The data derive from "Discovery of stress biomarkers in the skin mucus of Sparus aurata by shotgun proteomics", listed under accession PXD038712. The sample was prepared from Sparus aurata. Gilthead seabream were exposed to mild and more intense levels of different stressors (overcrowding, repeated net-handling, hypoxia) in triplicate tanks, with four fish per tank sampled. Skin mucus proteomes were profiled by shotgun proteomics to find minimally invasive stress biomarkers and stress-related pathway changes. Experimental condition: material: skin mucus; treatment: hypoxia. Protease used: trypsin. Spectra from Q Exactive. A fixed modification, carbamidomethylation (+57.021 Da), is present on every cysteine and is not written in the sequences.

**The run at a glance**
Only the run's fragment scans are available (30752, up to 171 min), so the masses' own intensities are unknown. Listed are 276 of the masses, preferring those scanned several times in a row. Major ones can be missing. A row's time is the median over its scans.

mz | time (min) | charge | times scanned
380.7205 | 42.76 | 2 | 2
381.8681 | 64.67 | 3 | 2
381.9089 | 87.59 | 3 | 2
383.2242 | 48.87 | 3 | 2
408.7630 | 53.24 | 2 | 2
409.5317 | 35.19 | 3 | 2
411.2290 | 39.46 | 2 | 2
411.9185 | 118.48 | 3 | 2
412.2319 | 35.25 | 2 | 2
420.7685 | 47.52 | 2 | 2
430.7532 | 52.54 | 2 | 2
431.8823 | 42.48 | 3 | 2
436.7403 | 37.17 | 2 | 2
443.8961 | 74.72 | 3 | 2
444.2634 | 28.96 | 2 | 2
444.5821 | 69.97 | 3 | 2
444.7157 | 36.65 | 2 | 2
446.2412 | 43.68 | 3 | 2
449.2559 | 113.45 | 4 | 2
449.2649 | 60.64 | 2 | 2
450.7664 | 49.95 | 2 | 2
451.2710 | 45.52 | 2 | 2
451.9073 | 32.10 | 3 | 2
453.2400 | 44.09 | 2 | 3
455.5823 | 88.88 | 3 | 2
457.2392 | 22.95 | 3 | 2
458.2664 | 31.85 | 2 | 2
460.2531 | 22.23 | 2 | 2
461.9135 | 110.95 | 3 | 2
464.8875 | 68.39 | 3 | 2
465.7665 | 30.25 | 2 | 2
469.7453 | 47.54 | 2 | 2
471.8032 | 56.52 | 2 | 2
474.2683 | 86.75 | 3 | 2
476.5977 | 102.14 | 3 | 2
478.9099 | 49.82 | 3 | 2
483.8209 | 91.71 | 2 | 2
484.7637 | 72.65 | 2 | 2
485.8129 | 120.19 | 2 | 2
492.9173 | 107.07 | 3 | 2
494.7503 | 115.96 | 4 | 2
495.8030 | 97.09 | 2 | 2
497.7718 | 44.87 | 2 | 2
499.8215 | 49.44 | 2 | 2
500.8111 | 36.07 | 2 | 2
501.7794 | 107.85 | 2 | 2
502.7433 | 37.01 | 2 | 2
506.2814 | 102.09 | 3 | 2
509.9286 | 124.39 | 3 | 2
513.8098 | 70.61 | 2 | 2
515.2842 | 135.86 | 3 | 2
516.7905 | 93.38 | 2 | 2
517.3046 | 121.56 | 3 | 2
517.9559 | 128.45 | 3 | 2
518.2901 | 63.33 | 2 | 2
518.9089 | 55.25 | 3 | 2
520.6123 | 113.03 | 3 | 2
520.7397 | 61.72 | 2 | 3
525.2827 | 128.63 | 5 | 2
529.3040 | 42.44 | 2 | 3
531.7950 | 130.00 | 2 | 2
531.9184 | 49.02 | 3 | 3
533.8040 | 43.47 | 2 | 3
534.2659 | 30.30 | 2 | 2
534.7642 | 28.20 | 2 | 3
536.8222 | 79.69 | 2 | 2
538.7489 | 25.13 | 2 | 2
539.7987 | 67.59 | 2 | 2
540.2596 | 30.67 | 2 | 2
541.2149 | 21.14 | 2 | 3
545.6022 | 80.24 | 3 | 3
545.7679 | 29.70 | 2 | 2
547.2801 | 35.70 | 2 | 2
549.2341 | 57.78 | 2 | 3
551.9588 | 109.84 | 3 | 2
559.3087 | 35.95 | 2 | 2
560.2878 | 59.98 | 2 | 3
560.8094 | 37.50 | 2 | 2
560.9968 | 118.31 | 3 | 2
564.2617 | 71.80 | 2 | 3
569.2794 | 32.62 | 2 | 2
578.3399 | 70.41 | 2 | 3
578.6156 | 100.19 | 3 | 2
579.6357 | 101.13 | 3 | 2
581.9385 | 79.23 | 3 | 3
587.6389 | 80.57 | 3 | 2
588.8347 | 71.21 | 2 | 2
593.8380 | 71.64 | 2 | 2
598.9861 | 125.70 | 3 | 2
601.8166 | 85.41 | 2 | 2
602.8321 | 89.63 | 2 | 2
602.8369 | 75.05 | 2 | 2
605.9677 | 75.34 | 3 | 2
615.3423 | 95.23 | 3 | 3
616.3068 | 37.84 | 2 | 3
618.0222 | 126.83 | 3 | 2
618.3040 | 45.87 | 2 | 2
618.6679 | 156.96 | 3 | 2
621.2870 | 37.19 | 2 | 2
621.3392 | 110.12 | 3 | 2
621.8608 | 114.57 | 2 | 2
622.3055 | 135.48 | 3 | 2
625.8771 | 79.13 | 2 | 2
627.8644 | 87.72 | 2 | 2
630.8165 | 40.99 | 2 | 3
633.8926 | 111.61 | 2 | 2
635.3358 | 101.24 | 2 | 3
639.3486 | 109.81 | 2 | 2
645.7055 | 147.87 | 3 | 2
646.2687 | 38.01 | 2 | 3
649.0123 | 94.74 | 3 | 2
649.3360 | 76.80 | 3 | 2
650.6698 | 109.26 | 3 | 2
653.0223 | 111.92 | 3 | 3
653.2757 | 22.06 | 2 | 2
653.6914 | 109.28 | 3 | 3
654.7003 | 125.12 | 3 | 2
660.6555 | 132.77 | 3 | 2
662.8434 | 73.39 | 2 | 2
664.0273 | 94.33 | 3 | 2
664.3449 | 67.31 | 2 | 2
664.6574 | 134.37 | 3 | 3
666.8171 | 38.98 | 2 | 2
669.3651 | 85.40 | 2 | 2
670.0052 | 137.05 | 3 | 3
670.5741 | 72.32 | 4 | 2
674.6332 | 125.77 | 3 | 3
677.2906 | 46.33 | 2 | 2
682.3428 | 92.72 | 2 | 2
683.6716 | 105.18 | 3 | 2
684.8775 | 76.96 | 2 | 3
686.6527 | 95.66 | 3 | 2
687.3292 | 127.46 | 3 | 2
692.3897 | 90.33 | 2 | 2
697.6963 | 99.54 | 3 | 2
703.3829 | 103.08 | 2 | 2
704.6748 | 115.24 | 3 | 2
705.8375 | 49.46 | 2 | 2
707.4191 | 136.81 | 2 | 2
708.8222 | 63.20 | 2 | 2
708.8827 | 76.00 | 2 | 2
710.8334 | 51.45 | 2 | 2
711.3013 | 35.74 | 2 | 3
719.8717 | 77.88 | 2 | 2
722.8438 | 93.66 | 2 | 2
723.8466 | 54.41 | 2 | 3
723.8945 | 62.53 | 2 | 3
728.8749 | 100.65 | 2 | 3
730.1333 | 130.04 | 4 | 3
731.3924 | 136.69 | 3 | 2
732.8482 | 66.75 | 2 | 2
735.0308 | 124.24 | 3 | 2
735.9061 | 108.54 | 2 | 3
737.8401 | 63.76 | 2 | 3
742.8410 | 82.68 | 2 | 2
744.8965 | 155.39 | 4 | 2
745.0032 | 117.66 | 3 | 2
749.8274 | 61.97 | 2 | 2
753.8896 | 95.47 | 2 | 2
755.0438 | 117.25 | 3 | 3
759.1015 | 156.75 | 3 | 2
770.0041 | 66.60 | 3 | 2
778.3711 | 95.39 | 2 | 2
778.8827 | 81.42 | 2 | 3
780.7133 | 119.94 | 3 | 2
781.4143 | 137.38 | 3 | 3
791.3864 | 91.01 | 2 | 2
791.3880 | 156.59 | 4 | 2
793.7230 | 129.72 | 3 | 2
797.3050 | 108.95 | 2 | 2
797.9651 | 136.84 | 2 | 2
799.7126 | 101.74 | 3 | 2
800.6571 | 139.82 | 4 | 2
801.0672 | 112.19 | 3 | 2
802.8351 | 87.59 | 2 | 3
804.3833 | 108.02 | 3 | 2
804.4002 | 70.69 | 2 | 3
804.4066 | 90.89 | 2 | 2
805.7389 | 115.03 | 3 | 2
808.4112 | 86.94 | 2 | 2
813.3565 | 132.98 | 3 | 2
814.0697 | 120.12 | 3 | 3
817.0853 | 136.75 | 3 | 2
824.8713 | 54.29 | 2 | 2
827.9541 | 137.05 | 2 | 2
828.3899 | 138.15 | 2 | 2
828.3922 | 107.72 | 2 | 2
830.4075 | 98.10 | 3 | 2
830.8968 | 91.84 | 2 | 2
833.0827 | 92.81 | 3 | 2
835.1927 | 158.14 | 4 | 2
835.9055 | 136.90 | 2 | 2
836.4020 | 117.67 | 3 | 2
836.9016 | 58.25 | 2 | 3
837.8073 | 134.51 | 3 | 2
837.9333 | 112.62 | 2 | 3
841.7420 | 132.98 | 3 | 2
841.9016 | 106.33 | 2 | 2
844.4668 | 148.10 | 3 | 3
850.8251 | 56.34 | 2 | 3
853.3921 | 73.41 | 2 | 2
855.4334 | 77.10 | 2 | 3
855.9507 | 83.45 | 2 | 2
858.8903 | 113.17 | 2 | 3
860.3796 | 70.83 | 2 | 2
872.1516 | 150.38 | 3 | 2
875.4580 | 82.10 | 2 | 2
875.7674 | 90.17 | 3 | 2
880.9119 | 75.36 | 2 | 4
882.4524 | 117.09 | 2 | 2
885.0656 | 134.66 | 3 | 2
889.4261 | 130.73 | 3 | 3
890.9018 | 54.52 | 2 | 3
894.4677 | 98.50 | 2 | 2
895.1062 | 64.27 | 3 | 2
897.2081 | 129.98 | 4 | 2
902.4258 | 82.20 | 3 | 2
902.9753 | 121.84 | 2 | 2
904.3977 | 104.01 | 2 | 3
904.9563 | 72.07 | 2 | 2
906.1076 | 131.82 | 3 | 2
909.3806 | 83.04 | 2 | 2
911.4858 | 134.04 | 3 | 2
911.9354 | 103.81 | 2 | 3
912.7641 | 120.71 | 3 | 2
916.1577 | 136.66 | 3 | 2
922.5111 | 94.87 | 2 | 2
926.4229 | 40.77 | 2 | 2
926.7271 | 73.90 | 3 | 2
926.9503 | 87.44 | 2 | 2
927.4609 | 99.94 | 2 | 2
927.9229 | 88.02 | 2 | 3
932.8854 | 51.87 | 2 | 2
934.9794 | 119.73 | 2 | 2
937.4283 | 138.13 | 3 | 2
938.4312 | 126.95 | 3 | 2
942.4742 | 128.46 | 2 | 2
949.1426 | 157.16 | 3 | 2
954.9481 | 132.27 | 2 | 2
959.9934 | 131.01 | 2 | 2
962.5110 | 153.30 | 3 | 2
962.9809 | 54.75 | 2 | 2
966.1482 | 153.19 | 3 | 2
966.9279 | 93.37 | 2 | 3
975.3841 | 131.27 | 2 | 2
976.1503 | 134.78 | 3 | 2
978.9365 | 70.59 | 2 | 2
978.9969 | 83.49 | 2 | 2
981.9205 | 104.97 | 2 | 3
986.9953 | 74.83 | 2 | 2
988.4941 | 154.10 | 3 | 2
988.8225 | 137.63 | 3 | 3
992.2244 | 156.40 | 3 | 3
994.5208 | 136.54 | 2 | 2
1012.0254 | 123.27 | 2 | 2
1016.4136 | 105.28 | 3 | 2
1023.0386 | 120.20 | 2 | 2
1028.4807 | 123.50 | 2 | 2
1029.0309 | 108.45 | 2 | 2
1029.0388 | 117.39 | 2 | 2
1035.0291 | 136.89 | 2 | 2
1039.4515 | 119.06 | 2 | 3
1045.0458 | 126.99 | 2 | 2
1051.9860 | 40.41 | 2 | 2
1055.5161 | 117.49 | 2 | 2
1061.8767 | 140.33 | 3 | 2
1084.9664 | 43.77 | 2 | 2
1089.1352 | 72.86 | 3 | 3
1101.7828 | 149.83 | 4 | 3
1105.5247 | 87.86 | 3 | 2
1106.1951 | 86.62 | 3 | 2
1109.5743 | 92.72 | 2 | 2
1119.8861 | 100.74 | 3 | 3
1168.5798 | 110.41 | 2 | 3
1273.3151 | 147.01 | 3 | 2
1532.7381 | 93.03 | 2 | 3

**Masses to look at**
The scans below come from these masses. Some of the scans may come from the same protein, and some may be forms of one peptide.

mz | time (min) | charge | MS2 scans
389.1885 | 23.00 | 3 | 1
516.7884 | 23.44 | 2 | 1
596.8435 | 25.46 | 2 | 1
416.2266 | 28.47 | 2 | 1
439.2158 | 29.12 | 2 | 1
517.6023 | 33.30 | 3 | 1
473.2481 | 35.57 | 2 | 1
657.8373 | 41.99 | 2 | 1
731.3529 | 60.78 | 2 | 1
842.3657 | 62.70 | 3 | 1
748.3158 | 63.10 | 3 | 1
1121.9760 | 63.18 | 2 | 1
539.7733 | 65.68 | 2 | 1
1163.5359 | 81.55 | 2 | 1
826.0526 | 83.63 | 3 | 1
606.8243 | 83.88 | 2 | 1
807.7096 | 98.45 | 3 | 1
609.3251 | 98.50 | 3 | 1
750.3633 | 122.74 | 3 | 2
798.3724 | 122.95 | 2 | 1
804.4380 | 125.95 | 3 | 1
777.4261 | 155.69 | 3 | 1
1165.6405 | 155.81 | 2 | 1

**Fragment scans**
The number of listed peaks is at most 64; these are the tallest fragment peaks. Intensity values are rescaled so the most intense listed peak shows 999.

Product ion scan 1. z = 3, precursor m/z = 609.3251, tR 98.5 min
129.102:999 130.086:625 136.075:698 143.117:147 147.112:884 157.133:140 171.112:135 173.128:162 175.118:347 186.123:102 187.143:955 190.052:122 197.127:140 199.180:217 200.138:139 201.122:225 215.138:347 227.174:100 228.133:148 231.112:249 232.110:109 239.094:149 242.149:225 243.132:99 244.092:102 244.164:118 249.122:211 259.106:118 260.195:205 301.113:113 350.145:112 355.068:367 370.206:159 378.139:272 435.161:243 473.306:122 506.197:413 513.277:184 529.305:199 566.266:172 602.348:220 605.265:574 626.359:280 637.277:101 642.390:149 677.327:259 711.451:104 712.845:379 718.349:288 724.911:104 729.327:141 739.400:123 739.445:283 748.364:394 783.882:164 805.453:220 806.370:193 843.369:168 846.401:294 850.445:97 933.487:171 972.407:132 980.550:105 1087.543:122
Marked peaks: 129.102 [y_1-H2O]; 130.086 [y_1-NH3]; 147.112 [y_1]; 228.133 [internal-GAV]; 260.195 [y_2]; 350.145 [a_3]; 370.206 [y_7++]; 378.139 [b_3]; 435.161 [b_4]; 473.306 [y_5]; 506.197 [b_5]; 602.348 [y_6]; 605.265 [b_6]; 677.327 [b_12++]; 712.845 [b_13++]; 718.349 [b_7]; 724.911 [y_14++]; 739.400 [y_7]; 748.364 [b_14++]; 783.882 [b_15++]; 846.401 [b_8]; 850.445 [y_8-NH3]; 980.550 [y_9]; 1087.543 [b_10]
ID: (-17.03)-QEHGAVLQLQHEAAALK 99%
Source protein: Plectin b (LOC115567390, A0A671WSJ2)

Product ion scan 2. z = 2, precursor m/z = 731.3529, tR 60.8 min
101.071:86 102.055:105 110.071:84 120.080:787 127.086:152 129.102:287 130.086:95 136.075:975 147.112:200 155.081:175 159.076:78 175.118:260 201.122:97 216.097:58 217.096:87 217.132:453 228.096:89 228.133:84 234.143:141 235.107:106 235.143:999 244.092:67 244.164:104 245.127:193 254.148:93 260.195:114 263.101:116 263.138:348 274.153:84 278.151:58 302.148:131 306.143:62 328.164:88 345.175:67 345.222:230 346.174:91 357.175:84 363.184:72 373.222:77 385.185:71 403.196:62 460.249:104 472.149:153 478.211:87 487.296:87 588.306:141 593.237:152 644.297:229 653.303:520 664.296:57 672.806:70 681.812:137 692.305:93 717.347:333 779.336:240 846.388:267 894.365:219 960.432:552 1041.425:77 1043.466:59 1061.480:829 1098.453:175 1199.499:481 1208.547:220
Marked peaks: 101.071 [imm(Q)]; 102.055 [imm(E)]; 120.080 [imm(F)]; 129.102 [a_2]; 175.118 [y_1]; 254.148 [b_3]; 302.148 [internal-GPF]; 328.164 [internal-PFT-H2O]; 345.222 [y_3]; 346.174 [internal-PFT]; 403.196 [internal-GPFT]; 460.249 [y_4]; 588.306 [y_5]; 644.297 [y_11-H2O++]; 653.303 [y_11++]; 672.806 [y_12-H2O++]; 681.812 [y_12++]; 717.347 [y_6]; 846.388 [y_7]; 960.432 [y_8]; 1043.466 [y_9-H2O]; 1061.480 [y_9]; 1208.547 [y_10]
ID: VGPFTNEEQDAVR 99%
Source protein: GTPase IMAP family member 7-like (LOC115578034, A0A671XGK6)
Probable second peptide in the scan: YVTGFDSVDDESK/2 at m/z 731.32, with 147.112 [y_1]; 234.143 [y_2]; 263.138 [b_2]; 363.184 [y_3]; 478.211 [y_4]; 593.237 [y_5]; 692.305 [y_6]; 779.336 [y_7]; 894.365 [y_8]; 1041.425 [y_9]; 1098.453 [y_10]; 1199.499 [y_11]

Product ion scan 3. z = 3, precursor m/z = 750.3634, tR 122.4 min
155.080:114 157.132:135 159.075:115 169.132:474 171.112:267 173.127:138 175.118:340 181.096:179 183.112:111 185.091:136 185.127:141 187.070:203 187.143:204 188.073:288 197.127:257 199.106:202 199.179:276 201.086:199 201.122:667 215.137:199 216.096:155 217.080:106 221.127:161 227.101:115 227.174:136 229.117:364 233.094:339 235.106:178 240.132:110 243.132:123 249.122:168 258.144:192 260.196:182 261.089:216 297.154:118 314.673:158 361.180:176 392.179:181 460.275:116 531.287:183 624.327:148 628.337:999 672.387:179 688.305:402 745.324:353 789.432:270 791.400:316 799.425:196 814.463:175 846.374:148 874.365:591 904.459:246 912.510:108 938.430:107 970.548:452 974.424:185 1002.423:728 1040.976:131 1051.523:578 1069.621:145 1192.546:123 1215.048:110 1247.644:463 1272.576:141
Marked peaks: 260.196 [y_2]; 460.275 [y_4]; 624.327 [y_11++]; 688.305 [b_6]; 745.324 [b_7]; 789.432 [y_7]; 846.374 [a_8]; 874.365 [b_8]; 904.459 [y_8]; 1002.423 [b_9]; 1051.523 [y_9]; 1247.644 [y_11]
ID: MRAEAEGEQPVFDSLEAELK 90%
Source protein: Plectin b (LOC115567390, A0A671WSJ2)

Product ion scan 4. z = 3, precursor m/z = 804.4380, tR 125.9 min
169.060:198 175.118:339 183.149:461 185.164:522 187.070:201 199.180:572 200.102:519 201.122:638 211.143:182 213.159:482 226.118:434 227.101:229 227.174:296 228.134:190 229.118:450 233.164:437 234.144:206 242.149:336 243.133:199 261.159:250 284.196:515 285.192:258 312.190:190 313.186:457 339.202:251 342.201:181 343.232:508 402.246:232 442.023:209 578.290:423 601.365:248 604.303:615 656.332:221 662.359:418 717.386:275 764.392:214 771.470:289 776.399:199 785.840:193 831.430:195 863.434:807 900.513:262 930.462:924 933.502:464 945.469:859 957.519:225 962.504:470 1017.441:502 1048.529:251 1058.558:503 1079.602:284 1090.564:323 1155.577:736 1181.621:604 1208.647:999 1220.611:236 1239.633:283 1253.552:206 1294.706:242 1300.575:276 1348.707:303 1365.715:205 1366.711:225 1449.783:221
Marked peaks: 201.122 [a_2]; 229.118 [b_2]; 342.201 [b_3]; 662.359 [y_5]; 776.399 [y_6]; 863.434 [y_7]; 945.469 [y_8-NH3]; 962.504 [y_8]; 1079.602 [b_9]; 1090.564 [y_9]; 1208.647 [b_10]; 1449.783 [b_12]
ID: DILLRPELEEIQVSNPDRFK 90%
Source protein: NADH-cytochrome b5 reductase (CYB5R3, A0A671XFI9)

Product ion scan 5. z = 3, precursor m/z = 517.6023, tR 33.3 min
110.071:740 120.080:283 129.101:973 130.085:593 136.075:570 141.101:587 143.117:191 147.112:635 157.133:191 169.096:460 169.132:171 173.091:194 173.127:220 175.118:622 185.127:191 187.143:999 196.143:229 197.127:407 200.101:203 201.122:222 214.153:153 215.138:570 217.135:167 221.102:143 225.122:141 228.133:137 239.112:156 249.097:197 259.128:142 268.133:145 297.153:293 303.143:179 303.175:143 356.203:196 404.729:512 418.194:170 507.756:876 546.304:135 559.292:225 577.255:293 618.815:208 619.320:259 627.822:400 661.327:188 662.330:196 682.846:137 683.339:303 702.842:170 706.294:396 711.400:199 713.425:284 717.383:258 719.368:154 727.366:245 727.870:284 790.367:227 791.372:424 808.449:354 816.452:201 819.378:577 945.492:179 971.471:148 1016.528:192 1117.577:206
Marked peaks: 110.071 [imm(H)]; 129.101 [y_1-H2O]; 130.085 [y_1-NH3]; 141.101 [a_2]; 147.112 [y_1]; 169.096 [b_2]; 259.128 [b_5-H2O++]; 268.133 [b_5++]; 297.153 [b_3]; 559.292 [y_10++]; 618.815 [y_11-H2O++]; 619.320 [y_11-H2O++ M+1]; 627.822 [y_11++]; 682.846 [y_12-H2O++]; 683.339 [y_12-NH3++]; 702.842 [b_13++]; 717.383 [y_6]; 727.366 [y_13++]; 727.870 [y_13++ M+1]; 816.452 [y_7]; 945.492 [y_8]; 1016.528 [y_9]; 1117.577 [y_10]
ID: PAQHTAEVGRELDK 99%
Source protein: Plectin b (LOC115567390, A0A671WSJ2)

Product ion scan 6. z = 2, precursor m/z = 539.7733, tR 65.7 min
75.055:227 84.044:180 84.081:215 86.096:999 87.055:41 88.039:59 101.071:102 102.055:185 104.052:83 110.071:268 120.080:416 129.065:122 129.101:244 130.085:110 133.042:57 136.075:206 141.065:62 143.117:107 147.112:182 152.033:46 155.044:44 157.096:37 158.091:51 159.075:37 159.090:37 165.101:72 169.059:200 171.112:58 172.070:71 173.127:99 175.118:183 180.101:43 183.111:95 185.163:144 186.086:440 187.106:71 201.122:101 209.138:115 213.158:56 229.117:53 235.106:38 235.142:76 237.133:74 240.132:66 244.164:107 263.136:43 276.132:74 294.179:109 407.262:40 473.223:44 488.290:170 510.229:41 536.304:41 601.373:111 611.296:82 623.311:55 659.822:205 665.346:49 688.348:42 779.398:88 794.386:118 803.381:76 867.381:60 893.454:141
Marked peaks: 84.044 [imm(E-H2O)]; 84.081 [imm(K-NH3)]; 86.096 [imm(L/I)]; 101.071 [imm(Q)]; 102.055 [imm(E)]; 120.080 [imm(F)]; 129.101 [y_1-H2O]; 130.085 [y_1-NH3]; 147.112 [y_1]; 158.091 [a_2]; 169.059 [b_2-NH3]; 186.086 [b_2]; 294.179 [y_2]; 407.262 [y_3]; 536.304 [y_4]; 665.346 [y_5]; 794.386 [y_6]; 893.454 [y_7]
ID: GQVEEELFK 99%
Source protein: Plectin b (LOC115567390, A0A671WSJ2)

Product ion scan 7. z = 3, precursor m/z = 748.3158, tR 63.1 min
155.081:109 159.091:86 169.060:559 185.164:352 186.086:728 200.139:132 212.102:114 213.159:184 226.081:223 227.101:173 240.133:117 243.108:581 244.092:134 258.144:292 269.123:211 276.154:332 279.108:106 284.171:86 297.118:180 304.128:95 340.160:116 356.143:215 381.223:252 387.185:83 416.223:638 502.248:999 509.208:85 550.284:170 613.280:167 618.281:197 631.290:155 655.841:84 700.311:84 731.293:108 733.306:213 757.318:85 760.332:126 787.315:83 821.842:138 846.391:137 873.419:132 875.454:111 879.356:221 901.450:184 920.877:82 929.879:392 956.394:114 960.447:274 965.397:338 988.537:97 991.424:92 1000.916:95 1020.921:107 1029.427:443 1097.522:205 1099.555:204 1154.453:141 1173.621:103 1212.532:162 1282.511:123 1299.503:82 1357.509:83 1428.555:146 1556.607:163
Marked peaks: 159.091 [imm(W)]; 169.060 [b_2-NH3]; 186.086 [b_2]; 226.081 [b_3-NH3]; 227.101 [internal-EP]; 243.108 [b_3]; 258.144 [y_2-H2O]; 276.154 [y_2]; 297.118 [b_4-NH3]; 356.143 [internal-EEP]; 387.185 [y_3-H2O]; 502.248 [y_4]; 613.280 [y_5-H2O]; 631.290 [y_5]; 733.306 [b_14-H2O++]; 757.318 [y_12++]; 760.332 [y_6]; 821.842 [y_13++]; 873.419 [y_7]; 879.356 [y_14++]; 920.877 [y_15-H2O++]; 929.879 [y_15++]; 956.394 [y_16-H2O++]; 960.447 [y_8]; 965.397 [y_16++]; 1000.916 [y_17++]; 1020.921 [y_18-NH3++]; 1029.427 [y_18++]; 1212.532 [y_10]
ID: GQGAATDEDWDHSLEEPEEK 99%
Source protein: Plectin b (LOC115567390, A0A671WSJ2)

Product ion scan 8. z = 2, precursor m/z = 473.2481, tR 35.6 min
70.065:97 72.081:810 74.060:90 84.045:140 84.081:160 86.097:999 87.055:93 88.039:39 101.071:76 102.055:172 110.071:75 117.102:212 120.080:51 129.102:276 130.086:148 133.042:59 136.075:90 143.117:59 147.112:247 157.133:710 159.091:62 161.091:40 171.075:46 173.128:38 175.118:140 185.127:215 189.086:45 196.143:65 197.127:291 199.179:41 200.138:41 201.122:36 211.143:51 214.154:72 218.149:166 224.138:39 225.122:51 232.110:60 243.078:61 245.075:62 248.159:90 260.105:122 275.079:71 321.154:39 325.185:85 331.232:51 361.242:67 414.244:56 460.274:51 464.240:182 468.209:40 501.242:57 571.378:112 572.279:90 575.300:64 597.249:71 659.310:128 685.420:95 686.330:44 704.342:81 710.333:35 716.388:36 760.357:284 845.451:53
Marked peaks: 84.045 [imm(E-H2O)]; 84.081 [imm(K-NH3)]; 86.097 [imm(L/I)]; 88.039 [imm(D)]; 101.071 [a_1]; 102.055 [imm(E)]; 129.102 [y_1-H2O]; 130.086 [y_1-NH3]; 147.112 [y_1]; 200.138 [y_2-H2O]; 201.122 [y_2-NH3]; 214.154 [a_2]; 218.149 [y_2]; 224.138 [b_2-H2O]; 225.122 [b_2-NH3]; 331.232 [y_3]; 460.274 [y_4]; 464.240 [precursor-H2O++]; 468.209 [b_4-H2O]; 575.300 [y_5]; 597.249 [b_5-H2O]; 686.330 [y_6-H2O]; 704.342 [y_6]; 710.333 [b_6-H2O]
ID: QLEDELAK 98%
Source protein: Plectin b (LOC115567390, A0A671WSJ2)
Probable second peptide in the scan: VCNPIITK/2 at m/z 472.77, with 248.159 [y_2]; 260.105 [b_2]; 361.242 [y_3]; 571.378 [y_5]; 685.420 [y_6]; 845.451 [y_7]

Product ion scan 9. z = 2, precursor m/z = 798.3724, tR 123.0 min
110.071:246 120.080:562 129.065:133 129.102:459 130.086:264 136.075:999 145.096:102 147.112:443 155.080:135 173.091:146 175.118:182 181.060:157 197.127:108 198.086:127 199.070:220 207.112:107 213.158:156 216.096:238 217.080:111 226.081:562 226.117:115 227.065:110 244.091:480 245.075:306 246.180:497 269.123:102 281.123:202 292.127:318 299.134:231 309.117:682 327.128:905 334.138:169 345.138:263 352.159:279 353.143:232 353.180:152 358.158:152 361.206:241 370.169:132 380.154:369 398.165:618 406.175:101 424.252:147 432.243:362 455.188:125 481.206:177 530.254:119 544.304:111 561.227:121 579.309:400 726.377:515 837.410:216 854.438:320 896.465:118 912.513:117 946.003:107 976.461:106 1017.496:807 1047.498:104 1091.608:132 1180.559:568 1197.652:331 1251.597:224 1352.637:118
Marked peaks: 120.080 [imm(F)]; 129.102 [y_1-H2O]; 130.086 [y_1-NH3]; 136.075 [imm(Y)]; 145.096 [internal-TA-CO]; 147.112 [y_1]; 155.080 [internal-TA-H2O]; 173.091 [internal-TA]; 216.096 [a_2]; 226.081 [b_2-H2O]; 227.065 [b_2-NH3]; 244.091 [b_2]; 246.180 [y_2]; 292.127 [internal-YQ]; 327.128 [b_3-H2O]; 334.138 [internal-FAD]; 345.138 [b_3]; 361.206 [y_3]; 398.165 [b_4-H2O]; 432.243 [y_4]; 455.188 [internal-YYQ]; 481.206 [internal-FFAD]; 561.227 [b_5-H2O]; 579.309 [y_5]; 726.377 [y_6]; 837.410 [y_7-NH3]; 854.438 [y_7]; 1017.496 [y_8]; 1180.559 [y_9]; 1251.597 [y_10]; 1352.637 [y_11]
ID: ENTAYYQFFADVK 99%
Source protein: Plectin b (LOC115567390, A0A671WSJ2)

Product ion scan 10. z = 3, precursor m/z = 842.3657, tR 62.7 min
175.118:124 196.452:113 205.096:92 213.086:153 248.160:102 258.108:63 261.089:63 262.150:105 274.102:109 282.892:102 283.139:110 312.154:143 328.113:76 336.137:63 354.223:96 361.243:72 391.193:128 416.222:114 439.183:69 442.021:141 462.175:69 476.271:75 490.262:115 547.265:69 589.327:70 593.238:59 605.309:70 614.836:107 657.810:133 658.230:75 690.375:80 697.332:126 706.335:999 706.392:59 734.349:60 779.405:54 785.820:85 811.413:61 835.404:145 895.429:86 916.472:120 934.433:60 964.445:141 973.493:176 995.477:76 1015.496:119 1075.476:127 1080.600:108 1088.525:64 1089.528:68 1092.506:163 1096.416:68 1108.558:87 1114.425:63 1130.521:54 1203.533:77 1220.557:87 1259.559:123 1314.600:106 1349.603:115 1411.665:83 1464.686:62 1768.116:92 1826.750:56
Marked peaks: 175.118 [y_1]; 274.102 [b_3]; 283.139 [internal-PGQ]; 328.113 [internal-DPD]; 391.193 [y_3]; 439.183 [internal-PPED]; 490.262 [y_4]; 589.327 [y_5]; 657.810 [y_12++]; 658.230 [b_7]; 690.375 [y_6]; 697.332 [y_13-H2O++]; 706.335 [y_13++]; 916.472 [y_8]; 934.433 [y_18++]; 973.493 [y_9]; 1088.525 [y_10]; 1089.528 [y_10 M+1]; 1096.416 [b_12-H2O]; 1114.425 [b_12]; 1411.665 [y_13]
ID: SADPDDGPGQSSPPEDGPETVVSER 99%
Source protein: peptidylprolyl isomerase (FKBP15, A0A671YV90)
Probable second peptide in the scan: FGMEQQETEEDITK/2 at m/z 842.87, with 205.096 [b_2]; 248.160 [y_2]; 336.137 [b_3]; 361.243 [y_3]; 476.271 [y_4]; 593.238 [b_5]; 605.309 [y_5]; 734.349 [y_6]; 835.404 [y_7]; 964.445 [y_8]; 1092.506 [y_9]; 1220.557 [y_10]; 1349.603 [y_11]

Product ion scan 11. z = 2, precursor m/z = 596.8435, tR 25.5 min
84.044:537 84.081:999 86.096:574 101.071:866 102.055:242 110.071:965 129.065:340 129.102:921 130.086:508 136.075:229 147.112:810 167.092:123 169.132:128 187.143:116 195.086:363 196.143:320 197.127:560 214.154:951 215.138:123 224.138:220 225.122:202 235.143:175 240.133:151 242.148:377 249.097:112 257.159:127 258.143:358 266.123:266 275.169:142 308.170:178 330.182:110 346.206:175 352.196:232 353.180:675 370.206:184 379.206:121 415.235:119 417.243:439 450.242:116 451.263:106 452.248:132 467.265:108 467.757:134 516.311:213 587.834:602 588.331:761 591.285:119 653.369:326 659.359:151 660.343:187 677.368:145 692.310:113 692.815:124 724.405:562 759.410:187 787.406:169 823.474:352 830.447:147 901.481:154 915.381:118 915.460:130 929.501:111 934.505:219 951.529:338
Marked peaks: 84.044 [imm(Q-NH3)]; 84.081 [imm(K-NH3)]; 86.096 [imm(L/I)]; 101.071 [a_1]; 110.071 [imm(H)]; 129.102 [y_1-H2O]; 130.086 [y_1-NH3]; 147.112 [y_1]; 214.154 [a_2]; 224.138 [b_2-H2O]; 225.122 [b_2-NH3]; 242.148 [b_2]; 257.159 [y_2-H2O]; 258.143 [y_2-NH3]; 275.169 [y_2]; 308.170 [internal-VAH]; 330.182 [b_6-H2O++]; 346.206 [y_3]; 352.196 [b_3-H2O]; 353.180 [b_3-NH3]; 370.206 [b_3]; 379.206 [internal-AHVA]; 415.235 [b_8-H2O++]; 417.243 [y_4]; 451.263 [b_4-H2O]; 452.248 [b_4-NH3]; 467.757 [y_9-NH3++]; 516.311 [y_5]; 587.834 [precursor-H2O++]; 588.331 [precursor-NH3++]; 653.369 [y_6]; 659.359 [b_6-H2O]; 660.343 [b_6-NH3]; 677.368 [b_6]; 724.405 [y_7]; 759.410 [b_7-NH3]; 823.474 [y_8]; 830.447 [b_8-NH3]; 901.481 [b_9-NH3]; 934.505 [y_9-NH3]; 951.529 [y_9]
ID: QIQVAHVAAQK 99%
Source protein: Plectin b (LOC115567390, A0A671WSJ2)

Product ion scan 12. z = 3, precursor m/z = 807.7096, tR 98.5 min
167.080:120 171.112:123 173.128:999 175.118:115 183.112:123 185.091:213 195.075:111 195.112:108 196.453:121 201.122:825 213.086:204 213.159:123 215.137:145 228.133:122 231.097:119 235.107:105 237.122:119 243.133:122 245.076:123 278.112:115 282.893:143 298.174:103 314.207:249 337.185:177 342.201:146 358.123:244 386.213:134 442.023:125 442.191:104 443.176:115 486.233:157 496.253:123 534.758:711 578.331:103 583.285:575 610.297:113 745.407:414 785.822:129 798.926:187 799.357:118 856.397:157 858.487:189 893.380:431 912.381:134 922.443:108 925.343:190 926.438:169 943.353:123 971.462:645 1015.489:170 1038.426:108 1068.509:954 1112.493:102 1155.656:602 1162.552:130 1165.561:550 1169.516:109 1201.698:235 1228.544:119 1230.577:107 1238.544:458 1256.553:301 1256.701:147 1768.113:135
Marked peaks: 167.080 [internal-SP-H2O]; 173.128 [a_2]; 183.112 [b_2-H2O]; 185.091 [internal-SP]; 195.112 [internal-PP]; 201.122 [b_2]; 213.159 [internal-VI]; 278.112 [internal-YN]; 314.207 [b_3]; 486.233 [y_7++]; 496.253 [y_3]; 534.758 [y_8++]; 583.285 [y_9++]; 610.297 [y_4]; 856.397 [y_6-H2O]; 926.438 [b_8]; 971.462 [y_7]; 1068.509 [y_8]; 1112.493 [b_10]; 1165.561 [y_9]; 1169.516 [b_11]; 1238.544 [b_12-H2O]; 1256.553 [b_12]
ID: TVILSCHDADGSPPPTYNWYK 99%
Source protein: Junctional adhesion molecule A (f11r.1, A0A671YGY1)

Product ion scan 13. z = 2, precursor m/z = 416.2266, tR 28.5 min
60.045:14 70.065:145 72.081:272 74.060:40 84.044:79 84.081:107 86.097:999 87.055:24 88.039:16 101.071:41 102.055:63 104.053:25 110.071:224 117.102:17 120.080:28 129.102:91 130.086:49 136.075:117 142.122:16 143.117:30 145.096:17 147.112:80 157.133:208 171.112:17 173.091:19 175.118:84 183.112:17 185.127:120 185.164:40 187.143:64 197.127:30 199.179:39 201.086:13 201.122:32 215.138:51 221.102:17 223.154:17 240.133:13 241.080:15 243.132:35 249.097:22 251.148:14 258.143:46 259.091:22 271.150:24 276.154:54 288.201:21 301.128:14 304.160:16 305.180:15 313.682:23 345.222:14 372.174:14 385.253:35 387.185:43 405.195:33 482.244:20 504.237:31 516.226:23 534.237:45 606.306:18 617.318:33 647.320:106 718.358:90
Marked peaks: 84.044 [imm(E-H2O)]; 84.081 [imm(K-NH3)]; 86.097 [imm(L/I)]; 102.055 [imm(E)]; 129.102 [y_1-H2O]; 130.086 [y_1-NH3]; 147.112 [y_1]; 157.133 [a_2]; 185.127 [b_2]; 215.138 [internal-LE-CO]; 241.080 [internal-EE-H2O]; 243.132 [internal-LE]; 258.143 [y_2-H2O]; 259.091 [internal-EE]; 276.154 [y_2]; 372.174 [internal-LEE]; 387.185 [y_3-H2O]; 405.195 [y_3]; 516.226 [y_4-H2O]; 534.237 [y_4]; 647.320 [y_5]; 718.358 [y_6]
ID: LALEEEK 99%
Source protein: Plectin b (LOC115567390, A0A671WSJ2)

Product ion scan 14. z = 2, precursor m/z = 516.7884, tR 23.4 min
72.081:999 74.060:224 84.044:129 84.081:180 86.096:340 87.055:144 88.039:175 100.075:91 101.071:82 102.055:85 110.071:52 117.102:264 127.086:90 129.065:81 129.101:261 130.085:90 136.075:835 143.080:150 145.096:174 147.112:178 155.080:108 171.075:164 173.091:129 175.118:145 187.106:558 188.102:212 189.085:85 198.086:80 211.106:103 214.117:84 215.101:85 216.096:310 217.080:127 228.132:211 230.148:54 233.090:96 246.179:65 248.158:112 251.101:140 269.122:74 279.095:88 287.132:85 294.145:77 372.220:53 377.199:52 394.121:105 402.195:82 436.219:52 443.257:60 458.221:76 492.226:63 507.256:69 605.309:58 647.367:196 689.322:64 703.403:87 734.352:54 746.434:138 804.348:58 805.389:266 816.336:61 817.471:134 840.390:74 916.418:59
Marked peaks: 72.081 [imm(V)]; 74.060 [imm(T)]; 84.081 [imm(K-NH3)]; 87.055 [a_1]; 129.101 [y_1-H2O]; 130.085 [y_1-NH3]; 147.112 [y_1]; 188.102 [a_2]; 198.086 [b_2-H2O]; 216.096 [b_2]; 246.179 [y_2]; 269.122 [b_3-H2O]; 287.132 [b_3]; 402.195 [internal-VSTN]; 647.367 [y_6]; 746.434 [y_7]; 817.471 [y_8]
ID: NTAVSTNVVK 99%
Source protein: peptidylprolyl isomerase (FKBP15, A0A671YV90)
Probable second peptide in the scan: VQAELDETK/2 at m/z 516.76, with 228.132 [b_2]; 248.158 [y_2]; 377.199 [y_3]; 492.226 [y_4]; 605.309 [y_5]; 734.352 [y_6]; 805.389 [y_7]

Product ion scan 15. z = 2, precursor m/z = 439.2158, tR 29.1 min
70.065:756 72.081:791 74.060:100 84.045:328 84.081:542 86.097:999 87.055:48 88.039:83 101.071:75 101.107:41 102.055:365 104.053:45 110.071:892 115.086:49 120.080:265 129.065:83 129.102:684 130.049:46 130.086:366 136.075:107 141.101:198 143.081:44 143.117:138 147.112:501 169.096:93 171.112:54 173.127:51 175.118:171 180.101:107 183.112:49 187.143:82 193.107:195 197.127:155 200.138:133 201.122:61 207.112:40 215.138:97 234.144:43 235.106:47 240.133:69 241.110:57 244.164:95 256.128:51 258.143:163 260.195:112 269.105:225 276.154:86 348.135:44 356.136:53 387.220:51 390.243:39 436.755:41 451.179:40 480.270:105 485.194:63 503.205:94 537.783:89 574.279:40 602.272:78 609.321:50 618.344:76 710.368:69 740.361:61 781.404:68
Marked peaks: 72.081 [imm(V)]; 84.045 [imm(E-H2O)]; 84.081 [imm(K-NH3)]; 101.107 [imm(K)]; 102.055 [imm(E)]; 104.053 [imm(M)]; 110.071 [imm(H)]; 120.080 [imm(F)]; 129.102 [y_1-H2O]; 130.086 [y_1-NH3]; 147.112 [y_1]; 241.110 [a_2]; 258.143 [y_2-H2O]; 269.105 [b_2]; 276.154 [y_2]; 356.136 [b_3]; 485.194 [b_4-H2O]; 503.205 [b_4]; 574.279 [a_5]; 602.272 [b_5]; 609.321 [y_5]; 740.361 [y_6]
ID: HMSFVEK 99%
Source protein: Plectin b (LOC115567390, A0A671WSJ2)

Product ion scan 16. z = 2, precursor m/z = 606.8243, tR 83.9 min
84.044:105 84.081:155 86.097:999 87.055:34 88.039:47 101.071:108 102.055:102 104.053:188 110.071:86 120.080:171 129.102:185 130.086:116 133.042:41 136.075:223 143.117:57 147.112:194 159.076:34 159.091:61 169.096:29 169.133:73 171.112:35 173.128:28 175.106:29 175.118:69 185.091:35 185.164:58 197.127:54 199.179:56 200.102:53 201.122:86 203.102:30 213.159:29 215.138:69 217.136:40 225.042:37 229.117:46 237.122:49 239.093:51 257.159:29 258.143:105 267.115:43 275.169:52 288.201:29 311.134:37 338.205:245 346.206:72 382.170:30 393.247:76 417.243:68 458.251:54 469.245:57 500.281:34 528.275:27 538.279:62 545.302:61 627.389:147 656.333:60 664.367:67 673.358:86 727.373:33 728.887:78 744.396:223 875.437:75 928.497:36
Marked peaks: 84.044 [a_1]; 84.081 [imm(K-NH3)]; 86.097 [imm(L/I)]; 101.071 [imm(Q)]; 104.053 [imm(M)]; 129.102 [y_1-H2O]; 130.086 [y_1-NH3]; 147.112 [y_1]; 197.127 [a_2]; 200.102 [internal-AQ]; 257.159 [y_2-H2O]; 258.143 [y_2-NH3]; 275.169 [y_2]; 338.205 [b_3]; 346.206 [y_3]; 417.243 [y_4]; 469.245 [b_4]; 528.275 [y_5-NH3]; 545.302 [y_5]; 656.333 [y_6-NH3]; 673.358 [y_6]; 727.373 [y_7-NH3]; 744.396 [y_7]; 875.437 [y_8]
ID: (-17.03)-QILMAQQAAQK 99%
Source protein: Plectin b (LOC115567390, A0A671WSJ2)

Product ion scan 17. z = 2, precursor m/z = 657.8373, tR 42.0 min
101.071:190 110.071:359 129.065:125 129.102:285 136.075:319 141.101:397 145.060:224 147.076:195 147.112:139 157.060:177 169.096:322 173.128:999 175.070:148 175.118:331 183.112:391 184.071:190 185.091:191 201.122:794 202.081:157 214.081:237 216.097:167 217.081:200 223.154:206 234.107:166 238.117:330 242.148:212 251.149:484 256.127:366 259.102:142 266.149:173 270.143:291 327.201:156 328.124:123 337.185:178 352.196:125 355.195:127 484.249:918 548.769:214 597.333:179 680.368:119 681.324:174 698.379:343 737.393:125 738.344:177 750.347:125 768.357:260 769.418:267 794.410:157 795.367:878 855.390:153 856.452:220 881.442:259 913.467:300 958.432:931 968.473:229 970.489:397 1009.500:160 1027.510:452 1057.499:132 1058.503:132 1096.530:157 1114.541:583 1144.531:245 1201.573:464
Marked peaks: none made
ID: no confident match

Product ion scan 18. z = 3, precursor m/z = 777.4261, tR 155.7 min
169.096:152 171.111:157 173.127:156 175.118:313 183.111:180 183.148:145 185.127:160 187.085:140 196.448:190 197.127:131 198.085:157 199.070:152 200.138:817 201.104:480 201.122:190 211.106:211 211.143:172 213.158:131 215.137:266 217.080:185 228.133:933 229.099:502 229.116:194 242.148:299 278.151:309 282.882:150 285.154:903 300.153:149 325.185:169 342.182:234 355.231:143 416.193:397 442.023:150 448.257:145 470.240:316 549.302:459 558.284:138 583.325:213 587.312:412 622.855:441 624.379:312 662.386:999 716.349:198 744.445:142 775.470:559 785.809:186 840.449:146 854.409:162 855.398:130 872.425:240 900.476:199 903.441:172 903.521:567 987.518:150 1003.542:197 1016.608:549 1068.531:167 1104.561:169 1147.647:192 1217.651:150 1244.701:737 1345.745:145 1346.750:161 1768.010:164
Marked peaks: 171.111 [internal-LG]; 185.127 [internal-IA]; 197.127 [internal-IT-H2O]; 200.138 [a_2]; 201.104 [internal-PM-CO]; 211.106 [b_2-NH3]; 215.137 [internal-IT]; 228.133 [b_2]; 229.099 [internal-PM]; 242.148 [internal-LQ]; 278.151 [y_2]; 285.154 [b_3]; 342.182 [internal-PML]; 355.231 [internal-LQI]; 416.193 [b_4]; 448.257 [y_4]; 470.240 [internal-PMLQ]; 549.302 [y_5]; 583.325 [internal-PMLQI]; 622.855 [y_11++]; 662.386 [y_6]; 775.470 [y_7]; 854.409 [b_10-H2O]; 855.398 [b_10-NH3]; 872.425 [b_10]; 903.521 [y_8]; 1016.608 [y_9]; 1147.647 [y_10]; 1244.701 [y_11]; 1345.745 [y_12]; 1346.750 [y_12 M+1]
ID: NLGMIAGGTGITPMLQIITAVMK 99%
Source protein: NADH-cytochrome b5 reductase (CYB5R3, A0A671XFI9)

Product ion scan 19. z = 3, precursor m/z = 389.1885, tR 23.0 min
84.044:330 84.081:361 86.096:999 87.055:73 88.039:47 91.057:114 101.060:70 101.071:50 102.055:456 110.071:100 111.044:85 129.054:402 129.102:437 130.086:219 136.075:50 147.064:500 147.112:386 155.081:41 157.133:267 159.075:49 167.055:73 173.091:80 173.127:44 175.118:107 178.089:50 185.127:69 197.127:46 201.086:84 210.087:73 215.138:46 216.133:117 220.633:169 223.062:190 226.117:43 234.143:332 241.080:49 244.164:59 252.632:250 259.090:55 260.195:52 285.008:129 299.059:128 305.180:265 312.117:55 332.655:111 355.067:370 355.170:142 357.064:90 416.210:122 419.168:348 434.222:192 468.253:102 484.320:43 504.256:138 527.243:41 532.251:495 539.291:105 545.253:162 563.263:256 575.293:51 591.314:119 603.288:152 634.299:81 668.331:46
Marked peaks: 84.044 [imm(E-H2O)]; 84.081 [imm(K-NH3)]; 86.096 [imm(L/I)]; 88.039 [imm(D)]; 102.055 [imm(E)]; 129.102 [y_1-H2O]; 130.086 [y_1-NH3]; 147.112 [y_1]; 210.087 [b_3++]; 216.133 [y_2-H2O]; 234.143 [y_2]; 305.180 [y_3]; 355.170 [b_3-CH4SO]; 416.210 [y_4-H2O]; 419.168 [b_3]; 434.222 [y_4]; 468.253 [b_4-CH4SO]; 504.256 [a_4]; 532.251 [b_4]; 539.291 [b_5-CH4SO]; 545.253 [y_5-H2O]; 563.263 [y_5]; 575.293 [a_5]; 603.288 [b_5]; 634.299 [y_6]; 668.331 [b_6-CH4SO]
ID: M(+15.99)RDLAEEASK 99%
Source protein: Plectin b (LOC115567390, A0A671WSJ2)

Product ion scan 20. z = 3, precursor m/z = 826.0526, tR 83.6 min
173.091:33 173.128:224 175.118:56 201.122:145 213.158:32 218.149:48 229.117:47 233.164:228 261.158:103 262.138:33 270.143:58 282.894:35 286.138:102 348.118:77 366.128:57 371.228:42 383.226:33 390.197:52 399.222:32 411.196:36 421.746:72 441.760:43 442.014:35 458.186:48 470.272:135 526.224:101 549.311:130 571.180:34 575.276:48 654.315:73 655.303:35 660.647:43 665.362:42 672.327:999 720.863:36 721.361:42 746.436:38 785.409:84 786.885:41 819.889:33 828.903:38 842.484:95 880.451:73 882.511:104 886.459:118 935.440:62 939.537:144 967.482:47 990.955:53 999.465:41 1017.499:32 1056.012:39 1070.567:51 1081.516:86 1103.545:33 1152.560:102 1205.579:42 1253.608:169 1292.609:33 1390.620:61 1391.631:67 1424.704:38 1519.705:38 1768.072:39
Marked peaks: 201.122 [y_2-NH3]; 218.149 [y_2]; 348.118 [b_3-H2O]; 366.128 [b_3]; 371.228 [y_4-NH3]; 441.760 [y_9++]; 882.511 [y_9]; 935.440 [y_17++]; 990.955 [y_18-NH3++]; 999.465 [y_18++]; 1056.012 [y_19++]
ID: DSYLQDVQEEEEEPPRGSGIAK 60%
Source protein: GRIP and coiled-coil domain containing 2 (GCC2, A0A671X7U7), if the peptide is right

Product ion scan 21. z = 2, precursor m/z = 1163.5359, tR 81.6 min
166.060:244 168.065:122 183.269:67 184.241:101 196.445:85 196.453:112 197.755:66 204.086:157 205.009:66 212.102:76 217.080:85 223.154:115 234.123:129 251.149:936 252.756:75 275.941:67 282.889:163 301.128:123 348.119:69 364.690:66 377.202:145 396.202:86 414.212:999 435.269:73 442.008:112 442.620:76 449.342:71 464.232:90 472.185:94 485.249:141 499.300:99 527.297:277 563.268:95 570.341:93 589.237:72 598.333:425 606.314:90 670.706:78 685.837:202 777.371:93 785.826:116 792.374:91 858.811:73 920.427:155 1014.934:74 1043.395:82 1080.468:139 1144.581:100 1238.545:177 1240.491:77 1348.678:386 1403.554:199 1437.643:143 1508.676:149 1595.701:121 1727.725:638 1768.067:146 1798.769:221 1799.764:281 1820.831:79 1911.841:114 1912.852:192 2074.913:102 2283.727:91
Marked peaks: 217.080 [b_2]; 348.119 [b_3]; 377.202 [y_3]; 464.232 [y_4]; 472.185 [b_5-H2O]; 606.314 [y_6]; 777.371 [y_8]; 1080.468 [y_11]; 1238.545 [y_13]; 1437.643 [y_15]; 1508.676 [y_16]; 1595.701 [y_17]
ID: SEMAALQSAAQSASSEGNAASETK 90%
Source protein: GRIP and coiled-coil domain containing 2 (GCC2, A0A671X7U7)
Probable second peptide in the scan: IHYIAPNIYCCGAGTAADTEK/2 at m/z 1163.04, with 251.149 [b_2]; 414.212 [b_3]; 527.297 [b_4]; 563.268 [y_5]; 598.333 [b_5]; 792.374 [y_8]; 920.427 [y_10]; 1240.491 [y_12]; 1403.554 [y_13]; 1727.725 [y_16]; 1798.769 [y_17]; 1911.841 [y_18]; 2074.913 [y_19]

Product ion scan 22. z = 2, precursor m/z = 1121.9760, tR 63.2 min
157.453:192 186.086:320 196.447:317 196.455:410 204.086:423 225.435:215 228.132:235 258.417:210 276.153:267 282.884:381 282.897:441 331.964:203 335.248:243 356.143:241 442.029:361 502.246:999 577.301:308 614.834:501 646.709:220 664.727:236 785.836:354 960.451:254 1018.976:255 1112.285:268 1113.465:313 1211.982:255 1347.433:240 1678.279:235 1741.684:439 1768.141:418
The same neutral mass as scan 7, at another charge and at about the same time. The peaks in common include scan 7's b_2, y_2, y_4 and y_8.
Marked peaks: 186.086 [b_2]; 276.153 [y_2]; 356.143 [internal-EEP]; 502.246 [y_4]; 960.451 [y_8]; 1113.465 [precursor-NH3++]; 1741.684 [b_16]
ID: GQGAATDEDWDHSLEEPEEK 60%
Source protein: Plectin b (LOC115567390, A0A671WSJ2), if the peptide is right

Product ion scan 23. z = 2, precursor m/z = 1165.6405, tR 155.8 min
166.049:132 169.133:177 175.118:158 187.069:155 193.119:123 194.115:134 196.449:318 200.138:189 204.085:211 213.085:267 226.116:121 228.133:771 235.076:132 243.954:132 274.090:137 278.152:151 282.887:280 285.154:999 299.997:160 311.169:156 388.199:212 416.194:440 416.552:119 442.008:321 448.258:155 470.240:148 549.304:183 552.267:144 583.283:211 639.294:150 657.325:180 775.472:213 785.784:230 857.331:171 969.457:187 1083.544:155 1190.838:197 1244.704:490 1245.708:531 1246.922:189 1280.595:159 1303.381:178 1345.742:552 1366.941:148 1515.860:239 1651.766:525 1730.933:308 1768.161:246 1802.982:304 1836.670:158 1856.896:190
The same neutral mass as scan 18, in a different charge state and at about the same time. The peaks in common include scan 18's b_3, b_4, y_2, y_4, y_5, y_7, y_11 and y_12.
Marked peaks: 200.138 [a_2]; 228.133 [b_2]; 278.152 [y_2]; 285.154 [b_3]; 388.199 [a_4]; 416.194 [b_4]; 448.258 [y_4]; 470.240 [internal-PMLQ]; 549.304 [y_5]; 583.283 [b_6-NH3]; 775.472 [y_7]; 1244.704 [y_11]; 1245.708 [y_11 M+1]; 1345.742 [y_12]; 1515.860 [y_14]; 1730.933 [y_17]
ID: NLGMIAGGTGITPMLQIITAVMK 99%
Source protein: NADH-cytochrome b5 reductase (CYB5R3, A0A671XFI9)

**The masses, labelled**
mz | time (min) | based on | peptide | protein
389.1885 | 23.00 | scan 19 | M(+15.99)RDLAEEASK | Plectin b (A0A671WSJ2)
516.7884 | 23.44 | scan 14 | NTAVSTNVVK | FKBP15
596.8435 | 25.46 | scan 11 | QIQVAHVAAQK | Plectin b (A0A671WSJ2)
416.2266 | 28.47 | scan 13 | LALEEEK | Plectin b (A0A671WSJ2)
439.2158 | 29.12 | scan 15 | HMSFVEK | Plectin b (A0A671WSJ2)
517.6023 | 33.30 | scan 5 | PAQHTAEVGRELDK | Plectin b (A0A671WSJ2)
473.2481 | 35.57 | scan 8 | QLEDELAK | Plectin b (A0A671WSJ2)
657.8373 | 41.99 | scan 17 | no label | -
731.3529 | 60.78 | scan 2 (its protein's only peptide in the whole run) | VGPFTNEEQDAVR | GTPase IMAP family member 7-like (A0A671XGK6) (rests on one peptide)
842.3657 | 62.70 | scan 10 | SADPDDGPGQSSPPEDGPETVVSER | FKBP15
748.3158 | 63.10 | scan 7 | GQGAATDEDWDHSLEEPEEK | Plectin b (A0A671WSJ2)
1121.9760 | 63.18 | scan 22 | GQGAATDEDWDHSLEEPEEK (uncertain) | Plectin b (A0A671WSJ2), if the peptide is right
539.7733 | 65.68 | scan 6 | GQVEEELFK | Plectin b (A0A671WSJ2)
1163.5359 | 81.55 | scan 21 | SEMAALQSAAQSASSEGNAASETK | GCC2
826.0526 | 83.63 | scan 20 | DSYLQDVQEEEEEPPRGSGIAK (uncertain) | GCC2, if the peptide is right
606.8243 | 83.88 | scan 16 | (-17.03)-QILMAQQAAQK | Plectin b (A0A671WSJ2)
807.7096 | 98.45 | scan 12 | TVILSCHDADGSPPPTYNWYK | f11r.1
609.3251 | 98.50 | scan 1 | (-17.03)-QEHGAVLQLQHEAAALK | Plectin b (A0A671WSJ2)
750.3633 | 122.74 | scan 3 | MRAEAEGEQPVFDSLEAELK | Plectin b (A0A671WSJ2)
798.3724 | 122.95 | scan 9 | ENTAYYQFFADVK | Plectin b (A0A671WSJ2)
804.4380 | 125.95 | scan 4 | DILLRPELEEIQVSNPDRFK | CYB5R3
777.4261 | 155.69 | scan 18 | NLGMIAGGTGITPMLQIITAVMK | CYB5R3
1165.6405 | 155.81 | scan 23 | NLGMIAGGTGITPMLQIITAVMK | CYB5R3

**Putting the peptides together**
- Scans 1, 3, 5, 6, 7, 8, 9, 11, 13, 15, 16 and 19: 12 peptides of Plectin b (LOC115567390, A0A671WSJ2). These scans cover residues 64-83, 483-496, 755-767, 1189-1208, 1616-1626, 1636-1642, 1652-1668, 1806-1813, 1850-1859, 2029-2035, 2089-2099 and 2269-2277 of its 4581 residues. Scan 22 may belong here too.
- Scans 4, 18 and 23: 2 peptides of NADH-cytochrome b5 reductase (CYB5R3, A0A671XFI9). These scans cover residues 195-217 and 236-255 of its 322 residues.
- Scans 10 and 14: 2 peptides of peptidylprolyl isomerase (FKBP15, A0A671YV90). These scans cover residues 1192-1226 of its 1329 residues.